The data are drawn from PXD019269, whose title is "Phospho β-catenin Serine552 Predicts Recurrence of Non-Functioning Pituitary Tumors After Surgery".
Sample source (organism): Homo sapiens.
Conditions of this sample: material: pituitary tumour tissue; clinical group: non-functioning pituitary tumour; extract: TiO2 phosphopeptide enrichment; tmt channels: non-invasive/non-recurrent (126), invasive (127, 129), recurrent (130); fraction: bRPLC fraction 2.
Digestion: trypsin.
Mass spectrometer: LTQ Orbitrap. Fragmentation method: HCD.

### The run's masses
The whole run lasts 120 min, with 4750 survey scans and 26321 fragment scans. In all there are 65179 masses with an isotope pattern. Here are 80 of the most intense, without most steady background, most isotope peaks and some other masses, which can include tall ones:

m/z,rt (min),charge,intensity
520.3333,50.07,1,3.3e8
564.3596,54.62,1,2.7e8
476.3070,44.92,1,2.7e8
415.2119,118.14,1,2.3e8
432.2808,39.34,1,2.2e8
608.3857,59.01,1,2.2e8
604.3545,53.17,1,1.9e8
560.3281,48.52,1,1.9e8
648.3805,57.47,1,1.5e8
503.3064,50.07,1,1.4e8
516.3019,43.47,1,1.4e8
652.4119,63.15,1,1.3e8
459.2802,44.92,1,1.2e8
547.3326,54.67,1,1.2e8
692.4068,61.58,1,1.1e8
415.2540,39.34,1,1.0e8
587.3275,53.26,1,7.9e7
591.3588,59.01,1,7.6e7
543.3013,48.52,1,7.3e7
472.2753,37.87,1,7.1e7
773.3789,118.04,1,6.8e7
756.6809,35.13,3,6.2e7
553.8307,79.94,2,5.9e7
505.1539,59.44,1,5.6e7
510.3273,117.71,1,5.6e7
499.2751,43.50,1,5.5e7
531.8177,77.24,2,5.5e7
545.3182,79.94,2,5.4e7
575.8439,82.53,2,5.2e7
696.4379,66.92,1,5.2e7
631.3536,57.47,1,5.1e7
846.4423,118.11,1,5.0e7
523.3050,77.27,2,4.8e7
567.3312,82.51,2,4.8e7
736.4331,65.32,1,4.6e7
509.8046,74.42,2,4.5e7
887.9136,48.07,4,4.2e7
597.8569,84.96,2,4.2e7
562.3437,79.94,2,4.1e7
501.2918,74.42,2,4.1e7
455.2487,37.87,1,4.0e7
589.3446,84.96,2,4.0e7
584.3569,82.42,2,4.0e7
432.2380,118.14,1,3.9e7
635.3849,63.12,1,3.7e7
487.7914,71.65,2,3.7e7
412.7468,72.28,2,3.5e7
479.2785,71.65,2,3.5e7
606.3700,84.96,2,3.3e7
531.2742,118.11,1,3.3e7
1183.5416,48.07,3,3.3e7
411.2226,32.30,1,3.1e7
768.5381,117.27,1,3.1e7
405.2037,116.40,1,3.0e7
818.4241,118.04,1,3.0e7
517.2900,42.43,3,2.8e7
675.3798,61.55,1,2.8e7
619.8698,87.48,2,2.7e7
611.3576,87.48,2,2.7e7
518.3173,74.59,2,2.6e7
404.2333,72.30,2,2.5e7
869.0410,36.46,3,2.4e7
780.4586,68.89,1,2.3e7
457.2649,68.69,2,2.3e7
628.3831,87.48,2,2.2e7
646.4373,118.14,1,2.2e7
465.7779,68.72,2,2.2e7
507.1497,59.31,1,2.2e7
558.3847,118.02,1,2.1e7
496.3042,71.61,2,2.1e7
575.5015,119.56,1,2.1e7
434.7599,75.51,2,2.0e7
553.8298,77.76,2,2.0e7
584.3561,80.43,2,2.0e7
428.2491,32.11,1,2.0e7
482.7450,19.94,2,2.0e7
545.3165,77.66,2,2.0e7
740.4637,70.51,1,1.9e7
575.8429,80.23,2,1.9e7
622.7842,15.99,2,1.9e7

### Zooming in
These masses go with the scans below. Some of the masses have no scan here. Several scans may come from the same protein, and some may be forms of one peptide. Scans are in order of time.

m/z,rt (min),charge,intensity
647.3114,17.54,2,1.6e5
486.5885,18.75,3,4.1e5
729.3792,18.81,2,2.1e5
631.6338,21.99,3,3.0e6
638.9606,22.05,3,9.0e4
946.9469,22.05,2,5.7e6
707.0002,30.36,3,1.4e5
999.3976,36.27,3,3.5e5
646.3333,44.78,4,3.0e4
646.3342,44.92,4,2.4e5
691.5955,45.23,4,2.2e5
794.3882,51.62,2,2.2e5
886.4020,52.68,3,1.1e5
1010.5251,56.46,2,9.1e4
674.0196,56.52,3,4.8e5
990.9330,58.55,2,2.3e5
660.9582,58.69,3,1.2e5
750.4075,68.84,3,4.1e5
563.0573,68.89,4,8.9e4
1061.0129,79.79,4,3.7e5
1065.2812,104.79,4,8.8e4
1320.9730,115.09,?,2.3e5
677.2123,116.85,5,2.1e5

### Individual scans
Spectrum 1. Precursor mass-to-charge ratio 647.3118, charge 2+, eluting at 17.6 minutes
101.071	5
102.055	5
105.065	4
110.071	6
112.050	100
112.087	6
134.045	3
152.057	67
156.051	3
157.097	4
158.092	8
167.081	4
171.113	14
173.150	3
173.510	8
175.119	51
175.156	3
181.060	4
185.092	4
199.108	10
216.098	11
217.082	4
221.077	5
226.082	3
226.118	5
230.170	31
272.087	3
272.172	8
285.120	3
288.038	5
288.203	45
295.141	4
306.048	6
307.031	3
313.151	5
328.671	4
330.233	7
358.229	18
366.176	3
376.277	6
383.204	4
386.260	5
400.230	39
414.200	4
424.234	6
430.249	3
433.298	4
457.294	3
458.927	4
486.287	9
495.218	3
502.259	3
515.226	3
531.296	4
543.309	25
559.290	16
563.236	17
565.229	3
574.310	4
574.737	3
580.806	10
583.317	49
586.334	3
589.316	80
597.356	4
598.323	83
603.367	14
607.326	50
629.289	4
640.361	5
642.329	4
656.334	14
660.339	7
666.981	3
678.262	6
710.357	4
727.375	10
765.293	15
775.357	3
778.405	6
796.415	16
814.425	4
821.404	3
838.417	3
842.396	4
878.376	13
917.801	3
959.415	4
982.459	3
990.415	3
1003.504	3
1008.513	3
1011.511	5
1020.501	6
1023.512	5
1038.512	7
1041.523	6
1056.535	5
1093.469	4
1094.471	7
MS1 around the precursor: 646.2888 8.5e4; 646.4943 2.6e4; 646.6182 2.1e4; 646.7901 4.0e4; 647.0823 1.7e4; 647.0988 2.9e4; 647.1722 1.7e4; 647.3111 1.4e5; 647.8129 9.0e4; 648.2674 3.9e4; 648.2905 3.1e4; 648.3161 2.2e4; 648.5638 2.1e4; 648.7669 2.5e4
Best match: [TMT6plex]-QQGPSS[Phospho]PQR
Estimated confidence: 0.85
Could also be: [TMT6plex]-QQGPS[Phospho]SPQR - 0.10
Too few site-determining ions to place the modification firmly.
Source protein: Mitogen-activated protein kinase-binding protein 1 (MAPKBP1, O60336)
What each peak is (first sequence): 175.119 is y1 +R; 400.230 is y3 +PQ; 358.229 is b1 +[TMT6plex]-Q; 486.287 is b2 +Q; 543.309 is b3 +G; 640.361 is b4 +P; 158.092 is y1-NH3; 383.204 is y3-NH3; 838.417 is y8-H3PO4; 796.415 is b6-H3PO4; 330.233 is a1; 598.323 is parent-H3PO4²⁺; 101.071 is Imm-Q; 112.087 is Imm-R-NH3; 230.170 is tag ion

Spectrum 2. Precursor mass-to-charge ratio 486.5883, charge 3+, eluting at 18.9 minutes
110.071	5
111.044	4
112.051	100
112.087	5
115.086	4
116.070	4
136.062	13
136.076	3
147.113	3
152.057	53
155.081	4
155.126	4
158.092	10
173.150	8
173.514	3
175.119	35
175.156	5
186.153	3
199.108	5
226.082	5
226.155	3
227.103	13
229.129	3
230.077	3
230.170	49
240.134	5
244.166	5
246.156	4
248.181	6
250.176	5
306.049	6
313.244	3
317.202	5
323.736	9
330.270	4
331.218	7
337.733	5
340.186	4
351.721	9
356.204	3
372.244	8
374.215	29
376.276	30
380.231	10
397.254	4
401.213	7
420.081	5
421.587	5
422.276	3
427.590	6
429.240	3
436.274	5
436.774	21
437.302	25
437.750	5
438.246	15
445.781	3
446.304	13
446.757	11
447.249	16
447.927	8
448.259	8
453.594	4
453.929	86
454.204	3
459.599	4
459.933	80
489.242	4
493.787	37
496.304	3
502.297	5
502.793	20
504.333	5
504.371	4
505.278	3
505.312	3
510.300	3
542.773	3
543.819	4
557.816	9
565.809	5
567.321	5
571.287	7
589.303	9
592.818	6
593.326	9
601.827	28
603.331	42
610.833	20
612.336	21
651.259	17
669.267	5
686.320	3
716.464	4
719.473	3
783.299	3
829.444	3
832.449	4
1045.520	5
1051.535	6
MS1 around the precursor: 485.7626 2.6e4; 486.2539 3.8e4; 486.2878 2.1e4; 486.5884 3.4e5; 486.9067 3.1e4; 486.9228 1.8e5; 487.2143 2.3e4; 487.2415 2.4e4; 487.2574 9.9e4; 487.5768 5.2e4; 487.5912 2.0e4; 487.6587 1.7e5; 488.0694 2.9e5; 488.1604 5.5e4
Best match: [TMT6plex]-SK[TMT6plex]S[Phospho]QDQAR
Estimated confidence: 0.99
Could also be: -
Source protein: Serine/threonine-protein kinase PRP4 homolog (PRP4K, Q13523)
What each peak is: 175.119 is y1 +R; 246.156 is y2 +A; 374.215 is y3 +Q; 489.242 is y4 +D; 571.287 is y7²⁺ +K[TMT6plex]S[Phospho]Q; 317.202 is b1 +[TMT6plex]-S; 337.733 is b2²⁺ +K[TMT6plex]; 542.773 is b5²⁺ +S[Phospho]QD; 158.092 is y1-NH3; 229.129 is y2-NH3; 356.204 is y3-H2O; 686.320 is y6-H3PO4; 372.244 is b3-H3PO4²⁺; 436.274 is b4-H3PO4²⁺; 493.787 is b5-H3PO4²⁺; 557.816 is b6-H3PO4²⁺; 453.929 is parent-H3PO4³⁺; 112.087 is Imm-R-NH3; 230.170 is tag ion

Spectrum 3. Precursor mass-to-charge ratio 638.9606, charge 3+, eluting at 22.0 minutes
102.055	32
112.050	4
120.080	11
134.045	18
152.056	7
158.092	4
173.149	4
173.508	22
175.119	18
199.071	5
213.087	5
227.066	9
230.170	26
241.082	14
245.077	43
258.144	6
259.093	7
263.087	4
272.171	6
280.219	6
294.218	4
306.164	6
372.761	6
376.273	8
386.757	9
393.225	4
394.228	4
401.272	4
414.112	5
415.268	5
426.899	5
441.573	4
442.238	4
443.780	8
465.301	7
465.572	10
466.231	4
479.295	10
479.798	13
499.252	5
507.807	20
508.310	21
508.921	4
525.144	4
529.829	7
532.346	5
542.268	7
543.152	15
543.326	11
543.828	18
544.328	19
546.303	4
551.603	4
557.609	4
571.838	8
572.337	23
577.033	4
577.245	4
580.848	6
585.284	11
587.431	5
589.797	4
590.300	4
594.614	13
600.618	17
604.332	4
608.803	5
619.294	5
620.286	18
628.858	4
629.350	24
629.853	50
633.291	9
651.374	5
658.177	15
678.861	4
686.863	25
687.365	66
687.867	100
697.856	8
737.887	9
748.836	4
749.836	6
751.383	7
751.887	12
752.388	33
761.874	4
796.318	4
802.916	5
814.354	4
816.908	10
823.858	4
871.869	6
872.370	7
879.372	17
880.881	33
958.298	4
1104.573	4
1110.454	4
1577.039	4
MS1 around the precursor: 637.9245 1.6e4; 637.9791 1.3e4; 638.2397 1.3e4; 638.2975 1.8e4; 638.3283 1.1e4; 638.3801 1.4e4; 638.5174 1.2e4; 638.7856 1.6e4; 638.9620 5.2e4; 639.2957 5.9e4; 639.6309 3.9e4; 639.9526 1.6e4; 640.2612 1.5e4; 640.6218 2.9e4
Best match: [TMT6plex]-K[TMT6plex]GQGGAGAGDDEEED + a sodium ion in place of a proton (+21.982 Da) (site open)
Estimated confidence: 0.90
Could also be: -
Source protein: Small ribosomal subunit protein uS4 (RPS9, P46781)
What each peak is: 134.045 is y1 +D; 263.087 is y2 +E; 414.112 is y3 +E[Cation:Na]; 543.152 is y4 +E; 658.177 is y5 +D; 958.298 is y9; 587.431 is b1 +[TMT6plex]-K[TMT6plex]; 294.218 is b1²⁺; 386.757 is b3²⁺ +GQ; 415.268 is b4²⁺ +G; 443.780 is b5²⁺ +G; 479.295 is b6²⁺ +A; 507.807 is b7²⁺ +G; 543.326 is b8²⁺ +A; 571.838 is b9²⁺ +G; 629.350 is b10²⁺ +D; 686.863 is b11²⁺ +D; 751.383 is b12²⁺ +E; 245.077 is y2-H2O; 525.144 is y4-H2O; 633.291 is parent-NH3³⁺; 102.055 is Imm-E; 230.170 is tag ion; 508.310 is b7²⁺ isotope

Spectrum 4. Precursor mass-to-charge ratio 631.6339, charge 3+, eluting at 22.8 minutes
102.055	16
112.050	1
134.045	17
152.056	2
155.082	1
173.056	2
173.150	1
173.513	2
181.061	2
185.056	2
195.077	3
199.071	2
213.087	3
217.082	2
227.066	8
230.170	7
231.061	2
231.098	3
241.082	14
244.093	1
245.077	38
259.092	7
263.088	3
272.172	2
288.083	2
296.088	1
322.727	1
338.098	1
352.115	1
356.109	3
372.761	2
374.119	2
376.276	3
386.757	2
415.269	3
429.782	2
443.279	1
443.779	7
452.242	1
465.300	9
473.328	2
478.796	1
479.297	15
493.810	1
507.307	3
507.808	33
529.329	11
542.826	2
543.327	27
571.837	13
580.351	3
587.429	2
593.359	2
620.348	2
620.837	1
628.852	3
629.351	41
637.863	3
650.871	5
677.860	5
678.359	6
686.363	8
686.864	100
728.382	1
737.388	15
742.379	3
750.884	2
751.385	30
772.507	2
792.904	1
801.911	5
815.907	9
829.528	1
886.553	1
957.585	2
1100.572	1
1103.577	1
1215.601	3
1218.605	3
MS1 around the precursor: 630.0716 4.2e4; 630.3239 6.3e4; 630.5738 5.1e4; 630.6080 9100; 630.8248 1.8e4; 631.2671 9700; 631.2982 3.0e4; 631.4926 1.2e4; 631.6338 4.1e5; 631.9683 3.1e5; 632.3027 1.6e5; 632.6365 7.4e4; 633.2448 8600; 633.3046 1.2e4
Against scan 3, the neutral mass is about 21.98 Da lighter. Recurring here: scan 3's b7²⁺, b8²⁺, b9²⁺, b10²⁺, b11²⁺, b12²⁺, y1 and y2.
Best match: [TMT6plex]-K[TMT6plex]GQGGAGAGDDEEED
Estimated confidence: 0.99
Could also be: -
Source protein: Small ribosomal subunit protein uS4 (RPS9, P46781)
What each peak is: 134.045 is y1 +D; 263.088 is y2 +E; 587.429 is b1 +[TMT6plex]-K[TMT6plex]; 322.727 is b2²⁺ +G; 772.507 is b3 +Q; 386.757 is b3²⁺; 829.528 is b4 +G; 415.269 is b4²⁺; 886.553 is b5 +G; 443.779 is b5²⁺; 957.585 is b6 +A; 479.297 is b6²⁺; 507.808 is b7²⁺ +G; 543.327 is b8²⁺ +A; 571.837 is b9²⁺ +G; 629.351 is b10²⁺ +D; 686.864 is b11²⁺ +D; 751.385 is b12²⁺ +E; 815.907 is b13²⁺ +E; 245.077 is y2-H2O; 374.119 is y3-H2O; 620.348 is b10-H2O²⁺; 620.837 is b10-NH3²⁺; 677.860 is b11-H2O²⁺; 742.379 is b12-H2O²⁺; 173.056 is int GD; 231.061 is int DD; 231.098 is int EE-CO; 241.082 is int EE-H2O; 244.093 is int AGD; 259.092 is int EE; 288.083 is int GDD; 102.055 is Imm-E; 230.170 is tag ion; 678.359 is b11-H2O²⁺ isotope

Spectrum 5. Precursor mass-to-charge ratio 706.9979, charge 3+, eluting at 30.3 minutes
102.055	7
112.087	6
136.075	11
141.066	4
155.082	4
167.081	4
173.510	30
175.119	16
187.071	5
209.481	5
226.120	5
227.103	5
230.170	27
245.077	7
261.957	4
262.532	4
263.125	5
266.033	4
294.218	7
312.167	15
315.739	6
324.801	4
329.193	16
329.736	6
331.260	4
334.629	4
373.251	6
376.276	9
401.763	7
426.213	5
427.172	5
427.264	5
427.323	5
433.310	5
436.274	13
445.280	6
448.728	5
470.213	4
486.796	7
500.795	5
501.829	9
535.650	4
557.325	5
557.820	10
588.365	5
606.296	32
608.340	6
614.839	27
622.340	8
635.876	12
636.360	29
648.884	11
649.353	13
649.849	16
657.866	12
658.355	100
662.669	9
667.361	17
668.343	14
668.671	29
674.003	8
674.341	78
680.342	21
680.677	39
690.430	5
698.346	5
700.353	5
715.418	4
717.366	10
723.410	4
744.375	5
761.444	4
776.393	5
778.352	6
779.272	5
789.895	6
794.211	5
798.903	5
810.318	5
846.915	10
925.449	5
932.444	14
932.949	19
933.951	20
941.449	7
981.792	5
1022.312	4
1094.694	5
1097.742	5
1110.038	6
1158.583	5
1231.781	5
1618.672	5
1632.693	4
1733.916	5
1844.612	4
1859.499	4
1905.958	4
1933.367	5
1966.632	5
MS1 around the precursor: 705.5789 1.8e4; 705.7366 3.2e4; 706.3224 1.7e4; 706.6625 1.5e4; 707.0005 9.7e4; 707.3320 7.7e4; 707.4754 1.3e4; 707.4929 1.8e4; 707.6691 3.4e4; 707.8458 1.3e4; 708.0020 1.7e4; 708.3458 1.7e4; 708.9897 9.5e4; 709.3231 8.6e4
Best match: [TMT6plex]-K[TMT6plex]ASGS[Phospho]ENEGDYNPGR
Estimated confidence: 0.99
Could also be: -
Source protein: DNA topoisomerase 2-beta (TOP2B, Q02880)
What each peak is: 175.119 is y1 +R; 329.193 is y3 +PG; 606.296 is y5 +YN; 778.352 is y7 +GD; 294.218 is b1²⁺ +[TMT6plex]-K[TMT6plex]; 329.736 is b2²⁺ +A; 373.251 is b3²⁺ +S; 401.763 is b4²⁺ +G; 312.167 is y3-NH3; 426.213 is y4-NH3; 436.274 is b5-H3PO4²⁺; 500.795 is b6-H3PO4²⁺; 557.820 is b7-H3PO4²⁺; 622.340 is b8-H3PO4²⁺; 789.895 is b11-H3PO4²⁺; 846.915 is b12-H3PO4²⁺; 674.341 is parent-H3PO4³⁺; 102.055 is Imm-E; 112.087 is Imm-R-NH3; 136.075 is Imm-Y; 230.170 is tag ion

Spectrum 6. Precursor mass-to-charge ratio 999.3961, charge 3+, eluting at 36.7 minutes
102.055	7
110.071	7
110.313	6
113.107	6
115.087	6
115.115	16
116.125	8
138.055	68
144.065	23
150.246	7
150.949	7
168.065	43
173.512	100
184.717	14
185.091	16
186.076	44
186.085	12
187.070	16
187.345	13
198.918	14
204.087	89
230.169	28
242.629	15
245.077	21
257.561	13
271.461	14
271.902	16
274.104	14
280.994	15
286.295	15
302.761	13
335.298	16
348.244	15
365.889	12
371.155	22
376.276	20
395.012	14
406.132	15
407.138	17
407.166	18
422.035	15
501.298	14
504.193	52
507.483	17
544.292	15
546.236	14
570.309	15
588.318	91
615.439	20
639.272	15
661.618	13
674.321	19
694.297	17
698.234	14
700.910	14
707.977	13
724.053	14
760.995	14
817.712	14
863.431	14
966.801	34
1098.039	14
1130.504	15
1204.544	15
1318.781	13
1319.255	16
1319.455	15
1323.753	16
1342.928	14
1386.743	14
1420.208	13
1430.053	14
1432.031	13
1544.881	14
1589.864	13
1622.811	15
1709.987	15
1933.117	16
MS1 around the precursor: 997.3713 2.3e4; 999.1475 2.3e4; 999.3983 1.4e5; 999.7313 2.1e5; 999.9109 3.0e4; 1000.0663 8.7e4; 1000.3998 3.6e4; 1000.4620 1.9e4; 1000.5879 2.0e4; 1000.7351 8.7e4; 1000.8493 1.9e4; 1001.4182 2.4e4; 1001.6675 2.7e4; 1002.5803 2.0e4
Best match: unassigned

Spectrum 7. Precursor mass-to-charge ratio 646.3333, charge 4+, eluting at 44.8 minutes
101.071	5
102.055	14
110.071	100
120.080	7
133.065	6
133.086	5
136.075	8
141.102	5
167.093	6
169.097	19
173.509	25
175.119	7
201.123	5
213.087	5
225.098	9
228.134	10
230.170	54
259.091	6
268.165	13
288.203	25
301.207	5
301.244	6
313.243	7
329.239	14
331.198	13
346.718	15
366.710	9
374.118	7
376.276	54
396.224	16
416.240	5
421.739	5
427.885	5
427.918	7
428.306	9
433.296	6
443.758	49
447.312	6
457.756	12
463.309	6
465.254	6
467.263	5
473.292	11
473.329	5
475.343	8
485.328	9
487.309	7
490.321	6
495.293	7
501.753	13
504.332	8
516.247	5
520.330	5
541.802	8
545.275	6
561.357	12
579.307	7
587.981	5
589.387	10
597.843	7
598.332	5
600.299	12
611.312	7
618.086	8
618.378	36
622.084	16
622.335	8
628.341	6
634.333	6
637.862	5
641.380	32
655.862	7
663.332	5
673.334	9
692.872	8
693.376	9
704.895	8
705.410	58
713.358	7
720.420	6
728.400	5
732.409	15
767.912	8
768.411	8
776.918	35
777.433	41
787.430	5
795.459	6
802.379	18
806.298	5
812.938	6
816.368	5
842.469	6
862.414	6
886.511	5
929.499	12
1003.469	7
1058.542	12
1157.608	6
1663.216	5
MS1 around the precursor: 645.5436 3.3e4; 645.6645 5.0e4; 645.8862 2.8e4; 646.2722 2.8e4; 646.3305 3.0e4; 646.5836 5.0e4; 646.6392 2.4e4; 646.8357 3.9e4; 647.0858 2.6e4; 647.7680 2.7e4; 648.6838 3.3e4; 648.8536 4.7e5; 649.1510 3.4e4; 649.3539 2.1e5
Best match: [TMT6plex]-VVGSS[Phospho]PGHPAVQVESHSGGQK[TMT6plex]
Estimated confidence: 0.75
Could also be: [TMT6plex]-VVGS[Phospho]SPGHPAVQVESHSGGQK[TMT6plex] - 0.25
Too few site-determining ions to place the modification firmly.
Source protein: BRD4-interacting chromatin-remodeling complex-associated protein-like (BICRAL, Q6AI39)
What each peak is (first sequence): 376.276 is y1 +K[TMT6plex]; 504.332 is y2 +Q; 561.357 is y3 +G; 618.378 is y4 +G; 705.410 is y5 +S; 842.469 is y6 +H; 421.739 is y6²⁺; 929.499 is y7 +S; 465.254 is y7²⁺; 1058.542 is y8 +E; 1157.608 is y9 +V; 579.307 is y9²⁺; 692.872 is y11²⁺ +VQ; 776.918 is y13²⁺ +PA; 329.239 is b1 +[TMT6plex]-V; 428.306 is b2 +V; 485.328 is b3 +G; 713.358 is b12²⁺; 487.309 is y2-NH3; 634.333 is y10-H2O²⁺; 767.912 is y13-H2O²⁺; 768.411 is y13-NH3²⁺; 641.380 is b5-H3PO4; 795.459 is b7-H3PO4; 862.414 is b15-NH3²⁺; 301.244 is a1; 141.102 is int PA-CO; 169.097 is int PA; 225.098 is int SH; 228.134 is int VQ; 268.165 is int PAV; 396.224 is int PAVQ; 495.293 is int PAVQV; 101.071 is Imm-Q; 102.055 is Imm-E; 110.071 is Imm-H; 230.170 is tag ion; 693.376 is y11²⁺ isotope

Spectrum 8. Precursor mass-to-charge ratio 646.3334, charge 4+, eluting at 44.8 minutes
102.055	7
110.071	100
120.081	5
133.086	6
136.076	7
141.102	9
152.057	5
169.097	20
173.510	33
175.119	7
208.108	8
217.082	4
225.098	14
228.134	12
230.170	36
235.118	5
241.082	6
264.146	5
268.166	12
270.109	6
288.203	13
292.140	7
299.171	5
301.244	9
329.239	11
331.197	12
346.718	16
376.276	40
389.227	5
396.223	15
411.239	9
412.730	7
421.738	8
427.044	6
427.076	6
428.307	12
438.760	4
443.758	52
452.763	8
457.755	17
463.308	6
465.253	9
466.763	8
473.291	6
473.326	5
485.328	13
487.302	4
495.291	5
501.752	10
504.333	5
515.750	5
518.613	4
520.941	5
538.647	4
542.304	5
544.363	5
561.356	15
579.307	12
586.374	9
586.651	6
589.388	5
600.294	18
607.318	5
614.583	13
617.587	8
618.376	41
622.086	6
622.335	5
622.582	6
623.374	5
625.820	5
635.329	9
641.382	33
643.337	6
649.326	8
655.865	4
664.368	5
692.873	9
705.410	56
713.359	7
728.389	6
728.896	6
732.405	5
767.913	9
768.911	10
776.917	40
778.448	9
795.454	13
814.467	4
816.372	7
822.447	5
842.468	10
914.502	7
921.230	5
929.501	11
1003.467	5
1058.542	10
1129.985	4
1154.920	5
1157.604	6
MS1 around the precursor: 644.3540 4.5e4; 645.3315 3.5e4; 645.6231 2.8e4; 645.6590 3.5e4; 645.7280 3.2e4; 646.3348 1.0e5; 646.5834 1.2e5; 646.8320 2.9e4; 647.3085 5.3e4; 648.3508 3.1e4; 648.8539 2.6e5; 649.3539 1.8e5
Best match: [TMT6plex]-VVGSS[Phospho]PGHPAVQVESHSGGQK[TMT6plex]
Estimated confidence: 0.80
Could also be: [TMT6plex]-VVGS[Phospho]SPGHPAVQVESHSGGQK[TMT6plex] - 0.20
Too few site-determining ions to place the modification firmly.
Source protein: BRD4-interacting chromatin-remodeling complex-associated protein-like (BICRAL, Q6AI39)
What each peak is (first sequence): 376.276 is y1 +K[TMT6plex]; 504.333 is y2 +Q; 561.356 is y3 +G; 618.376 is y4 +G; 705.410 is y5 +S; 842.468 is y6 +H; 421.738 is y6²⁺; 929.501 is y7 +S; 465.253 is y7²⁺; 1058.542 is y8 +E; 1157.604 is y9 +V; 579.307 is y9²⁺; 643.337 is y10²⁺ +Q; 692.873 is y11²⁺ +V; 728.389 is y12²⁺ +A; 776.917 is y13²⁺ +P; 329.239 is b1 +[TMT6plex]-V; 428.307 is b2 +V; 485.328 is b3 +G; 515.750 is b8²⁺; 649.326 is b11²⁺ +PAV; 713.359 is b12²⁺ +Q; 487.302 is y2-NH3; 412.730 is y6-H2O²⁺; 767.913 is y13-H2O²⁺; 641.382 is b5-H3PO4; 795.454 is b7-H3PO4; 466.763 is b8-H3PO4²⁺; 664.368 is b12-H3PO4²⁺; 301.244 is a1; 141.102 is int PA-CO; 169.097 is int PA; 217.082 is int ES; 225.098 is int SH; 228.134 is int VQ; 235.118 is int HP; 268.166 is int PAV; 292.140 is int PGH; 299.171 is int AVQ; 396.223 is int PAVQ; 495.291 is int PAVQV; 102.055 is Imm-E; 110.071 is Imm-H; 230.170 is tag ion; 728.896 is y12²⁺ isotope

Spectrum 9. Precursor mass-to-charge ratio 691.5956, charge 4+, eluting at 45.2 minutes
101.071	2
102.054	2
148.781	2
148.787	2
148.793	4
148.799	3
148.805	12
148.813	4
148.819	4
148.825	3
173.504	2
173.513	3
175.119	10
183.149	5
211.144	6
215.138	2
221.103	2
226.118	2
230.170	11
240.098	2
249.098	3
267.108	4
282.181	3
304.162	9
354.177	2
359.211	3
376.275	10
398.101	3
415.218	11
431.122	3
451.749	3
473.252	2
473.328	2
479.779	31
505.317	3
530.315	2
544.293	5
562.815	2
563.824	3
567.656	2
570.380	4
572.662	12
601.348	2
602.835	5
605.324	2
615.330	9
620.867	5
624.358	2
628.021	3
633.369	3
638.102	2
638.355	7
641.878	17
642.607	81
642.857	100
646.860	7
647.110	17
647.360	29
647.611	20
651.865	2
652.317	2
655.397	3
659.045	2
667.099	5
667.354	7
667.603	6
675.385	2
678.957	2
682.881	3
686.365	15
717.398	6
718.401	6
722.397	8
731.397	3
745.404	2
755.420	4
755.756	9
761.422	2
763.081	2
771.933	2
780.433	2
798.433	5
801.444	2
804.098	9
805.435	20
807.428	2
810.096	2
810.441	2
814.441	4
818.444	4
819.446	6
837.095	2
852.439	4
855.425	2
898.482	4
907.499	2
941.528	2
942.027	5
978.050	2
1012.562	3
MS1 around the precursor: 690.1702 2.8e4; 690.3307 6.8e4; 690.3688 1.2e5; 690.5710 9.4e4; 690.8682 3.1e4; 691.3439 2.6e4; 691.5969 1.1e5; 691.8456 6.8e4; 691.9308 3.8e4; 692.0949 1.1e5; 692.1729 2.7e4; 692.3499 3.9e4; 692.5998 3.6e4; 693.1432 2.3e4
Best match: [TMT6plex]-ENAAAPS[Phospho]PVRAPAPS[Phospho]PAK[TMT6plex]EER
Estimated confidence: 0.99
Could also be: -
Source protein: Paralemmin-1 (PALM, O75781)
What each peak is: 175.119 is y1 +R; 304.162 is y2 +E; 479.779 is y6²⁺; 605.324 is y14³⁺; 359.211 is b1 +[TMT6plex]-E; 473.252 is b2 +N; 544.293 is b3 +A; 615.330 is b4 +A; 686.365 is b5 +A; 941.528 is y6-NH3; 562.815 is y8-H3PO4²⁺; 646.860 is y10-H3PO4²⁺; 898.482 is y14-H2O²⁺; 852.439 is b7-H3PO4; 602.835 is b10-H3PO4²⁺; 638.355 is b11-H3PO4²⁺; 722.397 is b13-H3PO4²⁺; 667.099 is parent-H3PO4⁴⁺; 102.054 is Imm-E; 230.170 is tag ion; 667.354 is parent-H3PO4⁴⁺ isotope; 667.603 is parent-H3PO4⁴⁺ 2nd isotope

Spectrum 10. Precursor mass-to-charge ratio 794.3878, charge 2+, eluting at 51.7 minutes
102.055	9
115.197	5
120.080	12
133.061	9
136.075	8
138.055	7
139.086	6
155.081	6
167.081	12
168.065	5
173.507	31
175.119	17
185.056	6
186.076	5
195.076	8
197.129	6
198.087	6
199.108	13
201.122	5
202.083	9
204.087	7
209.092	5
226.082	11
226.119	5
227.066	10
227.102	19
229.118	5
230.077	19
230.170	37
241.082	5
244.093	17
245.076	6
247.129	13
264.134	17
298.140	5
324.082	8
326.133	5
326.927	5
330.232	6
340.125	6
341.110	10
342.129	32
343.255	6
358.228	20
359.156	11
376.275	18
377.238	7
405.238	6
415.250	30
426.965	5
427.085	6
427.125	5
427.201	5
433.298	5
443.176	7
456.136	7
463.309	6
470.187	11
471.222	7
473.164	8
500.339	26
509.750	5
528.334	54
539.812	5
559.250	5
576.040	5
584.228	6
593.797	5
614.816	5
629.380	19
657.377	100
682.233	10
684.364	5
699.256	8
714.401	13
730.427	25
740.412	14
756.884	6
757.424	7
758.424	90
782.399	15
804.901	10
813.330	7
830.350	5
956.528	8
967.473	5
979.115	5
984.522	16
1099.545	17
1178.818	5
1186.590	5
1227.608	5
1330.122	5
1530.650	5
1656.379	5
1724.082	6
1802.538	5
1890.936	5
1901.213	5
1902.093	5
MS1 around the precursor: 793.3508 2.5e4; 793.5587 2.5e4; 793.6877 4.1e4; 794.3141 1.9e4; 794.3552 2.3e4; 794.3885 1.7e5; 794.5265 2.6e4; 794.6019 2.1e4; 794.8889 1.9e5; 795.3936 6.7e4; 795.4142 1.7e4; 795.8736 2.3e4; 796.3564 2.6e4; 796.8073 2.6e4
Best match: [TMT6plex]-QGIETPEDQNDL
Estimated confidence: 0.99
Could also be: -
Source protein: Splicing factor 1 (SF1, Q15637)
What each peak is: 247.129 is y2 +DL; 830.350 is y7; 358.228 is b1 +[TMT6plex]-Q; 415.250 is b2 +G; 528.334 is b3 +I; 657.377 is b4 +E; 758.424 is b5 +T; 984.522 is b7 +PE; 1099.545 is b8 +D; 1227.608 is b9 +Q; 229.118 is y2-H2O; 471.222 is y4-H2O; 813.330 is y7-NH3; 740.412 is b5-H2O; 330.232 is a1; 500.339 is a3; 629.380 is a4; 730.427 is a5; 956.528 is a7; 342.129 is int PED; 443.176 is int TPED; 470.187 is int PEDQ; 473.164 is int DQND; 584.228 is int PEDQN; 699.256 is int PEDQND; 102.055 is Imm-E; 230.170 is tag ion

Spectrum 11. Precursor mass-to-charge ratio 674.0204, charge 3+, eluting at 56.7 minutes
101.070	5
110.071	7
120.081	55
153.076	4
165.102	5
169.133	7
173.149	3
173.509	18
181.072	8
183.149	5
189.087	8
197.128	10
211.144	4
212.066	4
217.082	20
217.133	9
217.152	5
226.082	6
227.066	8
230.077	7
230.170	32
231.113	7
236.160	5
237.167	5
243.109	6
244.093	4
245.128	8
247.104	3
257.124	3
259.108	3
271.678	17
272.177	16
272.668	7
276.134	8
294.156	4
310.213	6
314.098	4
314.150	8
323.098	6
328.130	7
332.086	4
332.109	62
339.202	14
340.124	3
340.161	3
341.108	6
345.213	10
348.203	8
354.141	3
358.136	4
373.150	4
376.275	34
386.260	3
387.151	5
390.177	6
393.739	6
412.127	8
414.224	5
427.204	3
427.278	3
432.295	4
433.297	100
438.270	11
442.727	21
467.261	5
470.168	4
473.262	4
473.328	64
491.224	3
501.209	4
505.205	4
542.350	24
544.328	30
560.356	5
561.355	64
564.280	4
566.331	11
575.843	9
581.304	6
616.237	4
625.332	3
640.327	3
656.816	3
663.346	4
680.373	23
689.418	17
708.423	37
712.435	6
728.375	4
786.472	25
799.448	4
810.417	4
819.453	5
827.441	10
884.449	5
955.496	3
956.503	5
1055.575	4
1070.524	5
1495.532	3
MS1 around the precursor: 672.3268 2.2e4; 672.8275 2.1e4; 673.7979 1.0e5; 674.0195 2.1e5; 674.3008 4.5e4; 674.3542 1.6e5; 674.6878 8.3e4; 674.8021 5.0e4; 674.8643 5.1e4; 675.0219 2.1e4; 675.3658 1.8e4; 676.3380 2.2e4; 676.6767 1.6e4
Best match: VPLQQNFQDNQFQGK[TMT6plex]
Estimated confidence: 0.99
Could also be: -
Source protein: Neutrophil gelatinase-associated lipocalin (LCN2, P80188)
What each peak is: 376.275 is y1 +K[TMT6plex]; 433.297 is y2 +G; 217.152 is y2²⁺; 561.355 is y3 +Q; 708.423 is y4 +F; 197.128 is b2 +VP; 310.213 is b3 +L; 438.270 is b4 +Q; 566.331 is b5 +Q; 680.373 is b6 +N; 827.441 is b7 +F; 955.496 is b8 +Q; 1070.524 is b9 +D; 544.328 is y3-NH3; 272.668 is y3-NH3²⁺; 819.453 is y5-NH3; 663.346 is b6-NH3; 810.417 is b7-NH3; 169.133 is a2; 799.448 is a7; 339.202 is int PLQ; 358.136 is int QDN; 390.177 is int QNF; 467.261 is int PLQQ; 505.205 is int NFQD; 581.304 is int PLQQN; 728.375 is int PLQQNF; 101.070 is Imm-Q; 120.081 is Imm-F; 230.170 is tag ion

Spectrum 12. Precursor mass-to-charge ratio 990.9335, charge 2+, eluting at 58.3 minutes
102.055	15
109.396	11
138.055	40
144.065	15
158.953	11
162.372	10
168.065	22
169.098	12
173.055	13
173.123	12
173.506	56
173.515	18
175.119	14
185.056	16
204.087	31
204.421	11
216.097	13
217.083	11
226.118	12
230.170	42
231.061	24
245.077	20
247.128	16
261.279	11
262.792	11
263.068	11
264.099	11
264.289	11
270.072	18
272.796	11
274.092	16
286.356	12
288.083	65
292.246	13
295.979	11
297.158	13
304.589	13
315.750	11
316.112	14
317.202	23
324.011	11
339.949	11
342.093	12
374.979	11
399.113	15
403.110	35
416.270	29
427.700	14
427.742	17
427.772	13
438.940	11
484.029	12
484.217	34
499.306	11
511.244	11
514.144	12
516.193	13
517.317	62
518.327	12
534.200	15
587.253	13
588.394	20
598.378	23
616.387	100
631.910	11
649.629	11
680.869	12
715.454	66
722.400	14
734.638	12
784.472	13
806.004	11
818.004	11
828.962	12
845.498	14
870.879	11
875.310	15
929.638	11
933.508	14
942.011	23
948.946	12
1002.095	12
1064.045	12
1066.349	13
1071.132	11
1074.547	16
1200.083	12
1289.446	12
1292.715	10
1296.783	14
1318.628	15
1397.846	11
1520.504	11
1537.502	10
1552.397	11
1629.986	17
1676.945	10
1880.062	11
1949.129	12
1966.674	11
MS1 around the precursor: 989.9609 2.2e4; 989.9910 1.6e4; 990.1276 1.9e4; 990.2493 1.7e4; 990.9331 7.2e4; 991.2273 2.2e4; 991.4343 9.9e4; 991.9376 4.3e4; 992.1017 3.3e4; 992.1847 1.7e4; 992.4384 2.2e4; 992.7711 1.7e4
Best match: [TMT6plex]-SVTVVEDDEDEDGDDL
Estimated confidence: 0.99
Could also be: -
Source protein: Prelamin-A/C (LMNA, P02545)
What each peak is: 247.128 is y2 +DL; 534.200 is y5 +DGD; 317.202 is b1 +[TMT6plex]-S; 416.270 is b2 +V; 517.317 is b3 +T; 616.387 is b4 +V; 715.454 is b5 +V; 1074.547 is b8 +EDD; 1318.628 is b10 +ED; 516.193 is y5-H2O; 499.306 is b3-H2O; 598.378 is b4-H2O; 588.394 is a4; 288.083 is int DGD; 403.110 is int DGDD; 102.055 is Imm-E; 230.170 is tag ion

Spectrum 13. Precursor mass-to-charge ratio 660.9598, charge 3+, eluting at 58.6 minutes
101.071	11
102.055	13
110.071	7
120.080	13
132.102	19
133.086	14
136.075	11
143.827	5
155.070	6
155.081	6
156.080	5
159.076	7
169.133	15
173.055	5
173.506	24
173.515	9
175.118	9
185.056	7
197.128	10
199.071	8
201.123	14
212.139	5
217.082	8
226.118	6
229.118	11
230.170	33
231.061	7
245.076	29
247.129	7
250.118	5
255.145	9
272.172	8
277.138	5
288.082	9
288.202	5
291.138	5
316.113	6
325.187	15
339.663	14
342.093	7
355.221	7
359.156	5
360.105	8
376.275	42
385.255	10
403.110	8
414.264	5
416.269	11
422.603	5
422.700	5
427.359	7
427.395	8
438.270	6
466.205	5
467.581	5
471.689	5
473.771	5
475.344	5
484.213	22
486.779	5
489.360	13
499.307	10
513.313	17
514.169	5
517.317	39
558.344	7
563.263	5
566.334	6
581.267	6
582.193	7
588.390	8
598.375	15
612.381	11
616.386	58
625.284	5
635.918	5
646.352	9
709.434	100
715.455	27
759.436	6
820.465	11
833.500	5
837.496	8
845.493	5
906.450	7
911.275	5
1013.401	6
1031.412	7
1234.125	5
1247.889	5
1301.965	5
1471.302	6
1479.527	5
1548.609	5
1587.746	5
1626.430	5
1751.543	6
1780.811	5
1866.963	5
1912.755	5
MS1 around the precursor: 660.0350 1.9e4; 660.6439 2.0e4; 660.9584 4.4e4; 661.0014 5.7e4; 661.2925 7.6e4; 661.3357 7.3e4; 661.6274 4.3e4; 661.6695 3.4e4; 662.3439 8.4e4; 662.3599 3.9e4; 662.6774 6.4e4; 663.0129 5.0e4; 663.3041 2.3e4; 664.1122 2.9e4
The same neutral mass as scan 12, in a different charge state and at about the same time. Recurring here: that scan's b2, b3, b4, b5 and y2.
Best match: [TMT6plex]-SVTVVEDDEDEDGDDL
Estimated confidence: 0.85
Could also be: -
Source protein: Prelamin-A/C (LMNA, P02545)
What each peak is: 132.102 is y1 +L; 247.129 is y2 +D; 416.269 is b2 +[TMT6plex]-SV; 517.317 is b3 +T; 616.386 is b4 +V; 715.455 is b5 +V; 229.118 is y2-H2O; 499.307 is b3-H2O; 598.375 is b4-H2O; 588.390 is a4; 102.055 is Imm-E; 230.170 is tag ion

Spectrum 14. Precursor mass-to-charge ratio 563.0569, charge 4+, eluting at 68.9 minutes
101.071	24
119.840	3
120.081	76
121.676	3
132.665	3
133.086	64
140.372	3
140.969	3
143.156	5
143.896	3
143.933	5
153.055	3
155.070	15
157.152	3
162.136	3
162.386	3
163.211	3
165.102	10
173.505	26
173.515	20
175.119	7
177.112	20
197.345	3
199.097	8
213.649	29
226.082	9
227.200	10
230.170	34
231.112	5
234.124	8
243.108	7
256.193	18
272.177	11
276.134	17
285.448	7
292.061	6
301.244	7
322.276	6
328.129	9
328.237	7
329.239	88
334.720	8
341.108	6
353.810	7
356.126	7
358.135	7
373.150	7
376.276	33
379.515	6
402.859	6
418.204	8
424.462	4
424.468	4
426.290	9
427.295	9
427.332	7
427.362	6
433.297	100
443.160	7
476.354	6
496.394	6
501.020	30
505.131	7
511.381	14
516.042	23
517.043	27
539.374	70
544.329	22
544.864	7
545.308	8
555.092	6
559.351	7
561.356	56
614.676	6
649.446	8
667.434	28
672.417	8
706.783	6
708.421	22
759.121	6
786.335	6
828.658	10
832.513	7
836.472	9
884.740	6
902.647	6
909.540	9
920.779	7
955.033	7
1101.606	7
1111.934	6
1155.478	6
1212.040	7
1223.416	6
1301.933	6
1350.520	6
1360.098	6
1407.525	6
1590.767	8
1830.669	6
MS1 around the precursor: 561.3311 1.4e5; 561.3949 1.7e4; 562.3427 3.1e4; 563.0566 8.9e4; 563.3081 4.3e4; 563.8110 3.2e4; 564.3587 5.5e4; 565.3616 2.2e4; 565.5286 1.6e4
Compared with scan 11, the neutral mass is about 229.16 Da heavier. The peaks in common include scan 11's y1, y2, y3 and y4. Shifted by that mass: that scan's b2 to 426.290, b3 to 539.374, b4 to 667.434, b6 to 909.540.
Best match: [TMT6plex]-VPLQQNFQDNQFQGK[TMT6plex]
Estimated confidence: 0.99
Could also be: -
Source protein: Neutrophil gelatinase-associated lipocalin (LCN2, P80188)
What each peak is: 376.276 is y1 +K[TMT6plex]; 433.297 is y2 +G; 561.356 is y3 +Q; 708.421 is y4 +F; 329.239 is b1 +[TMT6plex]-V; 426.290 is b2 +P; 539.374 is b3 +L; 667.434 is b4 +Q; 909.540 is b6 +QN; 544.329 is y3-NH3; 301.244 is a1; 511.381 is a3; 243.108 is int QN; 276.134 is int FQ; 358.135 is int QDN; 101.071 is Imm-Q; 120.081 is Imm-F; 230.170 is tag ion

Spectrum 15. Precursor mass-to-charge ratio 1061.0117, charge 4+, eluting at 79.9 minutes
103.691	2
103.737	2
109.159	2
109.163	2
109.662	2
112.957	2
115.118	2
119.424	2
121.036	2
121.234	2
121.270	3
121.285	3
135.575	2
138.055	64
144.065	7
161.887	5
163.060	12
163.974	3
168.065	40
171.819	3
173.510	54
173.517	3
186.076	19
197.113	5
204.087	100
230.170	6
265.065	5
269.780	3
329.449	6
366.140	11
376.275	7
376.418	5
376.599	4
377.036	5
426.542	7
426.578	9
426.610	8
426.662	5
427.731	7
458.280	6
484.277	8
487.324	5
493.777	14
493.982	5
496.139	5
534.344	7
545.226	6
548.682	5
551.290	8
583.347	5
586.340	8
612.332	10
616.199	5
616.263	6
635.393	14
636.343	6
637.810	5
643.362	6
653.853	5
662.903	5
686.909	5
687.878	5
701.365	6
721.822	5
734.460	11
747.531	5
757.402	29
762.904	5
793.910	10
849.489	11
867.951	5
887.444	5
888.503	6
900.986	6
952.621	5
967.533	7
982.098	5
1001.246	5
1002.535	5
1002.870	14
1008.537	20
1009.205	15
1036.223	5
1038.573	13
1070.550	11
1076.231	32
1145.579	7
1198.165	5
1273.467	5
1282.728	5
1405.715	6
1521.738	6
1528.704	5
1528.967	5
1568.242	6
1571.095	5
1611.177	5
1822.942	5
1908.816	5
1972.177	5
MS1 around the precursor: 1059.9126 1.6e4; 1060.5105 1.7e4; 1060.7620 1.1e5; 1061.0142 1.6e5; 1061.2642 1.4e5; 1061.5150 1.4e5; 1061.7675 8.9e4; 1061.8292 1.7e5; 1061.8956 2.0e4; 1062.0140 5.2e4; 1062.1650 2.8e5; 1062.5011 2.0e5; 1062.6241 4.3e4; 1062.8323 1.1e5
Best match: [TMT6plex]-DLQGNPIAN[Glycan:HexNAc2Hex5]ATISVEGIDHDVTSAK[TMT6plex] picked at isotope +1
Estimated confidence: 0.90
Could also be: -
Source protein: Carboxypeptidase E (CPE, P16870)
What each peak is: 376.275 is y1 +K[TMT6plex]; 534.344 is y3 +SA; 635.393 is y4 +T; 734.460 is y5 +V; 849.489 is y6 +D; 493.777 is y7²⁺ +H; 551.290 is y8²⁺ +D; 636.343 is y10²⁺ +GI; 793.910 is y13²⁺ +SVE; 900.986 is y15²⁺ +TI; 458.280 is b2 +[TMT6plex]-DL; 586.340 is b3 +Q; 643.362 is b4 +G; 757.402 is b5 +N; 967.533 is b7 +PI; 1038.573 is b8 +A; 1145.579 is b20²⁺; 138.055 is ox HexNAc fragment; 144.065 is ox HexNAc fragment; 168.065 is ox HexNAc-2H2O; 186.076 is ox HexNAc-H2O; 204.087 is ox HexNAc; 366.140 is ox HexHexNAc; 1008.537 is Y0³⁺; 1076.231 is Y1³⁺; 230.170 is tag ion

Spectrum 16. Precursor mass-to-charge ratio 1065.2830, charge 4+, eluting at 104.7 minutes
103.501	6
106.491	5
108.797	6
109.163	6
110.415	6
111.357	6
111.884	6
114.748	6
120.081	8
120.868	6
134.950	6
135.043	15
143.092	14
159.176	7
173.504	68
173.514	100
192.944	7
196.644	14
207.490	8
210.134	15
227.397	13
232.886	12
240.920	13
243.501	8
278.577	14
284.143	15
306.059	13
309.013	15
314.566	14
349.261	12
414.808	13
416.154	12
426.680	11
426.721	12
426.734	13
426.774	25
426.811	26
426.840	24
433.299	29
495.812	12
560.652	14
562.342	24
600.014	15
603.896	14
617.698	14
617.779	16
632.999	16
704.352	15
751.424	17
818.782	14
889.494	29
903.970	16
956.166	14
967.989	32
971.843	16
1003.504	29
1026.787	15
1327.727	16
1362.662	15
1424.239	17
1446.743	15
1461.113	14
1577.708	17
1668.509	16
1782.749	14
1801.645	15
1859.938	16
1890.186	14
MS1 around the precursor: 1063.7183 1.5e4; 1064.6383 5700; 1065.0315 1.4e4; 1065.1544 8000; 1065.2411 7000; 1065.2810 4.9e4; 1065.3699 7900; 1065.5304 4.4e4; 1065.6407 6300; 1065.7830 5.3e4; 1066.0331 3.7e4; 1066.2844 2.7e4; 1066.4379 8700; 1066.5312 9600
Best match: [TMT6plex]-GPLPGVEFVLEHDGEEAPQQFSEDGDFVINNVEGK[TMT6plex] picked at isotope +1
Estimated confidence: 0.60
Could also be: -
Source protein: Immunoglobulin superfamily member 1 (IGSF1, Q8N6C5), if the peptide is right
What each peak is: 433.299 is y2 +GK[TMT6plex]; 562.342 is y3 +E; 889.494 is y6 +NNV; 967.989 is b16²⁺; 1003.504 is b17²⁺ +A; 120.081 is Imm-F

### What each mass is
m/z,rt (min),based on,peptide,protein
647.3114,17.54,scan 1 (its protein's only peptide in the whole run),[TMT6plex]-QQGPSS[Phospho]PQR (site uncertain),MAPKBP1 (rests on one peptide)
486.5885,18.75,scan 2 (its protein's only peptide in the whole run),[TMT6plex]-SK[TMT6plex]S[Phospho]QDQAR,PRP4K (rests on one peptide)
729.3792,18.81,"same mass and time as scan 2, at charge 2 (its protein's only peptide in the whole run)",[TMT6plex]-SK[TMT6plex]S[Phospho]QDQAR,PRP4K (rests on one peptide)
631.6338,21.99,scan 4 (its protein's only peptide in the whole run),[TMT6plex]-K[TMT6plex]GQGGAGAGDDEEED,RPS9 (rests on one peptide)
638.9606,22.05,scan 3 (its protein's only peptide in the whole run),[TMT6plex]-K[TMT6plex]GQGGAGAGDDEEED + a sodium ion in place of a proton (+21.982 Da) (site open),RPS9 (rests on one peptide)
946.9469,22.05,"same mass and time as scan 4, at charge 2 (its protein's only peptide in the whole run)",[TMT6plex]-K[TMT6plex]GQGGAGAGDDEEED,RPS9 (rests on one peptide)
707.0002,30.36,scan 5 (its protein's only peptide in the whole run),[TMT6plex]-K[TMT6plex]ASGS[Phospho]ENEGDYNPGR,TOP2B (rests on one peptide)
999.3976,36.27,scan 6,not assigned,-
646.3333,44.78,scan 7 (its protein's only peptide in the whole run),[TMT6plex]-VVGSS[Phospho]PGHPAVQVESHSGGQK[TMT6plex] (site uncertain),BICRAL (rests on one peptide)
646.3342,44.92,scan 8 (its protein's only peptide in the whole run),[TMT6plex]-VVGSS[Phospho]PGHPAVQVESHSGGQK[TMT6plex] (site uncertain),BICRAL (rests on one peptide)
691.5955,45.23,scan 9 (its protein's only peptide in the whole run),[TMT6plex]-ENAAAPS[Phospho]PVRAPAPS[Phospho]PAK[TMT6plex]EER,PALM (rests on one peptide)
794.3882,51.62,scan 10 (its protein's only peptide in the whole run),[TMT6plex]-QGIETPEDQNDL,SF1 (rests on one peptide)
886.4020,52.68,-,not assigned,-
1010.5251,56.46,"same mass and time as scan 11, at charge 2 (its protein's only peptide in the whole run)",VPLQQNFQDNQFQGK[TMT6plex],LCN2 (rests on one peptide)
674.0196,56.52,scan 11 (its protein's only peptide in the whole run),VPLQQNFQDNQFQGK[TMT6plex],LCN2 (rests on one peptide)
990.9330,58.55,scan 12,[TMT6plex]-SVTVVEDDEDEDGDDL,LMNA
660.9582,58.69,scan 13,[TMT6plex]-SVTVVEDDEDEDGDDL,LMNA
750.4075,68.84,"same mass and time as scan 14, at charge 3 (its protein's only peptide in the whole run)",[TMT6plex]-VPLQQNFQDNQFQGK[TMT6plex],LCN2 (rests on one peptide)
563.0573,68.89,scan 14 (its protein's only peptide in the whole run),[TMT6plex]-VPLQQNFQDNQFQGK[TMT6plex],LCN2 (rests on one peptide)
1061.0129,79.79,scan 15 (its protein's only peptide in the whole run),[TMT6plex]-DLQGNPIAN[Glycan:HexNAc2Hex5]ATISVEGIDHDVTSAK[TMT6plex] picked at isotope +1,CPE (rests on one peptide)
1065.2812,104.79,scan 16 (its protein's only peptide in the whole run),[TMT6plex]-GPLPGVEFVLEHDGEEAPQQFSEDGDFVINNVEGK[TMT6plex] picked at isotope +1 (uncertain),"IGSF1, if the peptide is right (rests on one peptide)"
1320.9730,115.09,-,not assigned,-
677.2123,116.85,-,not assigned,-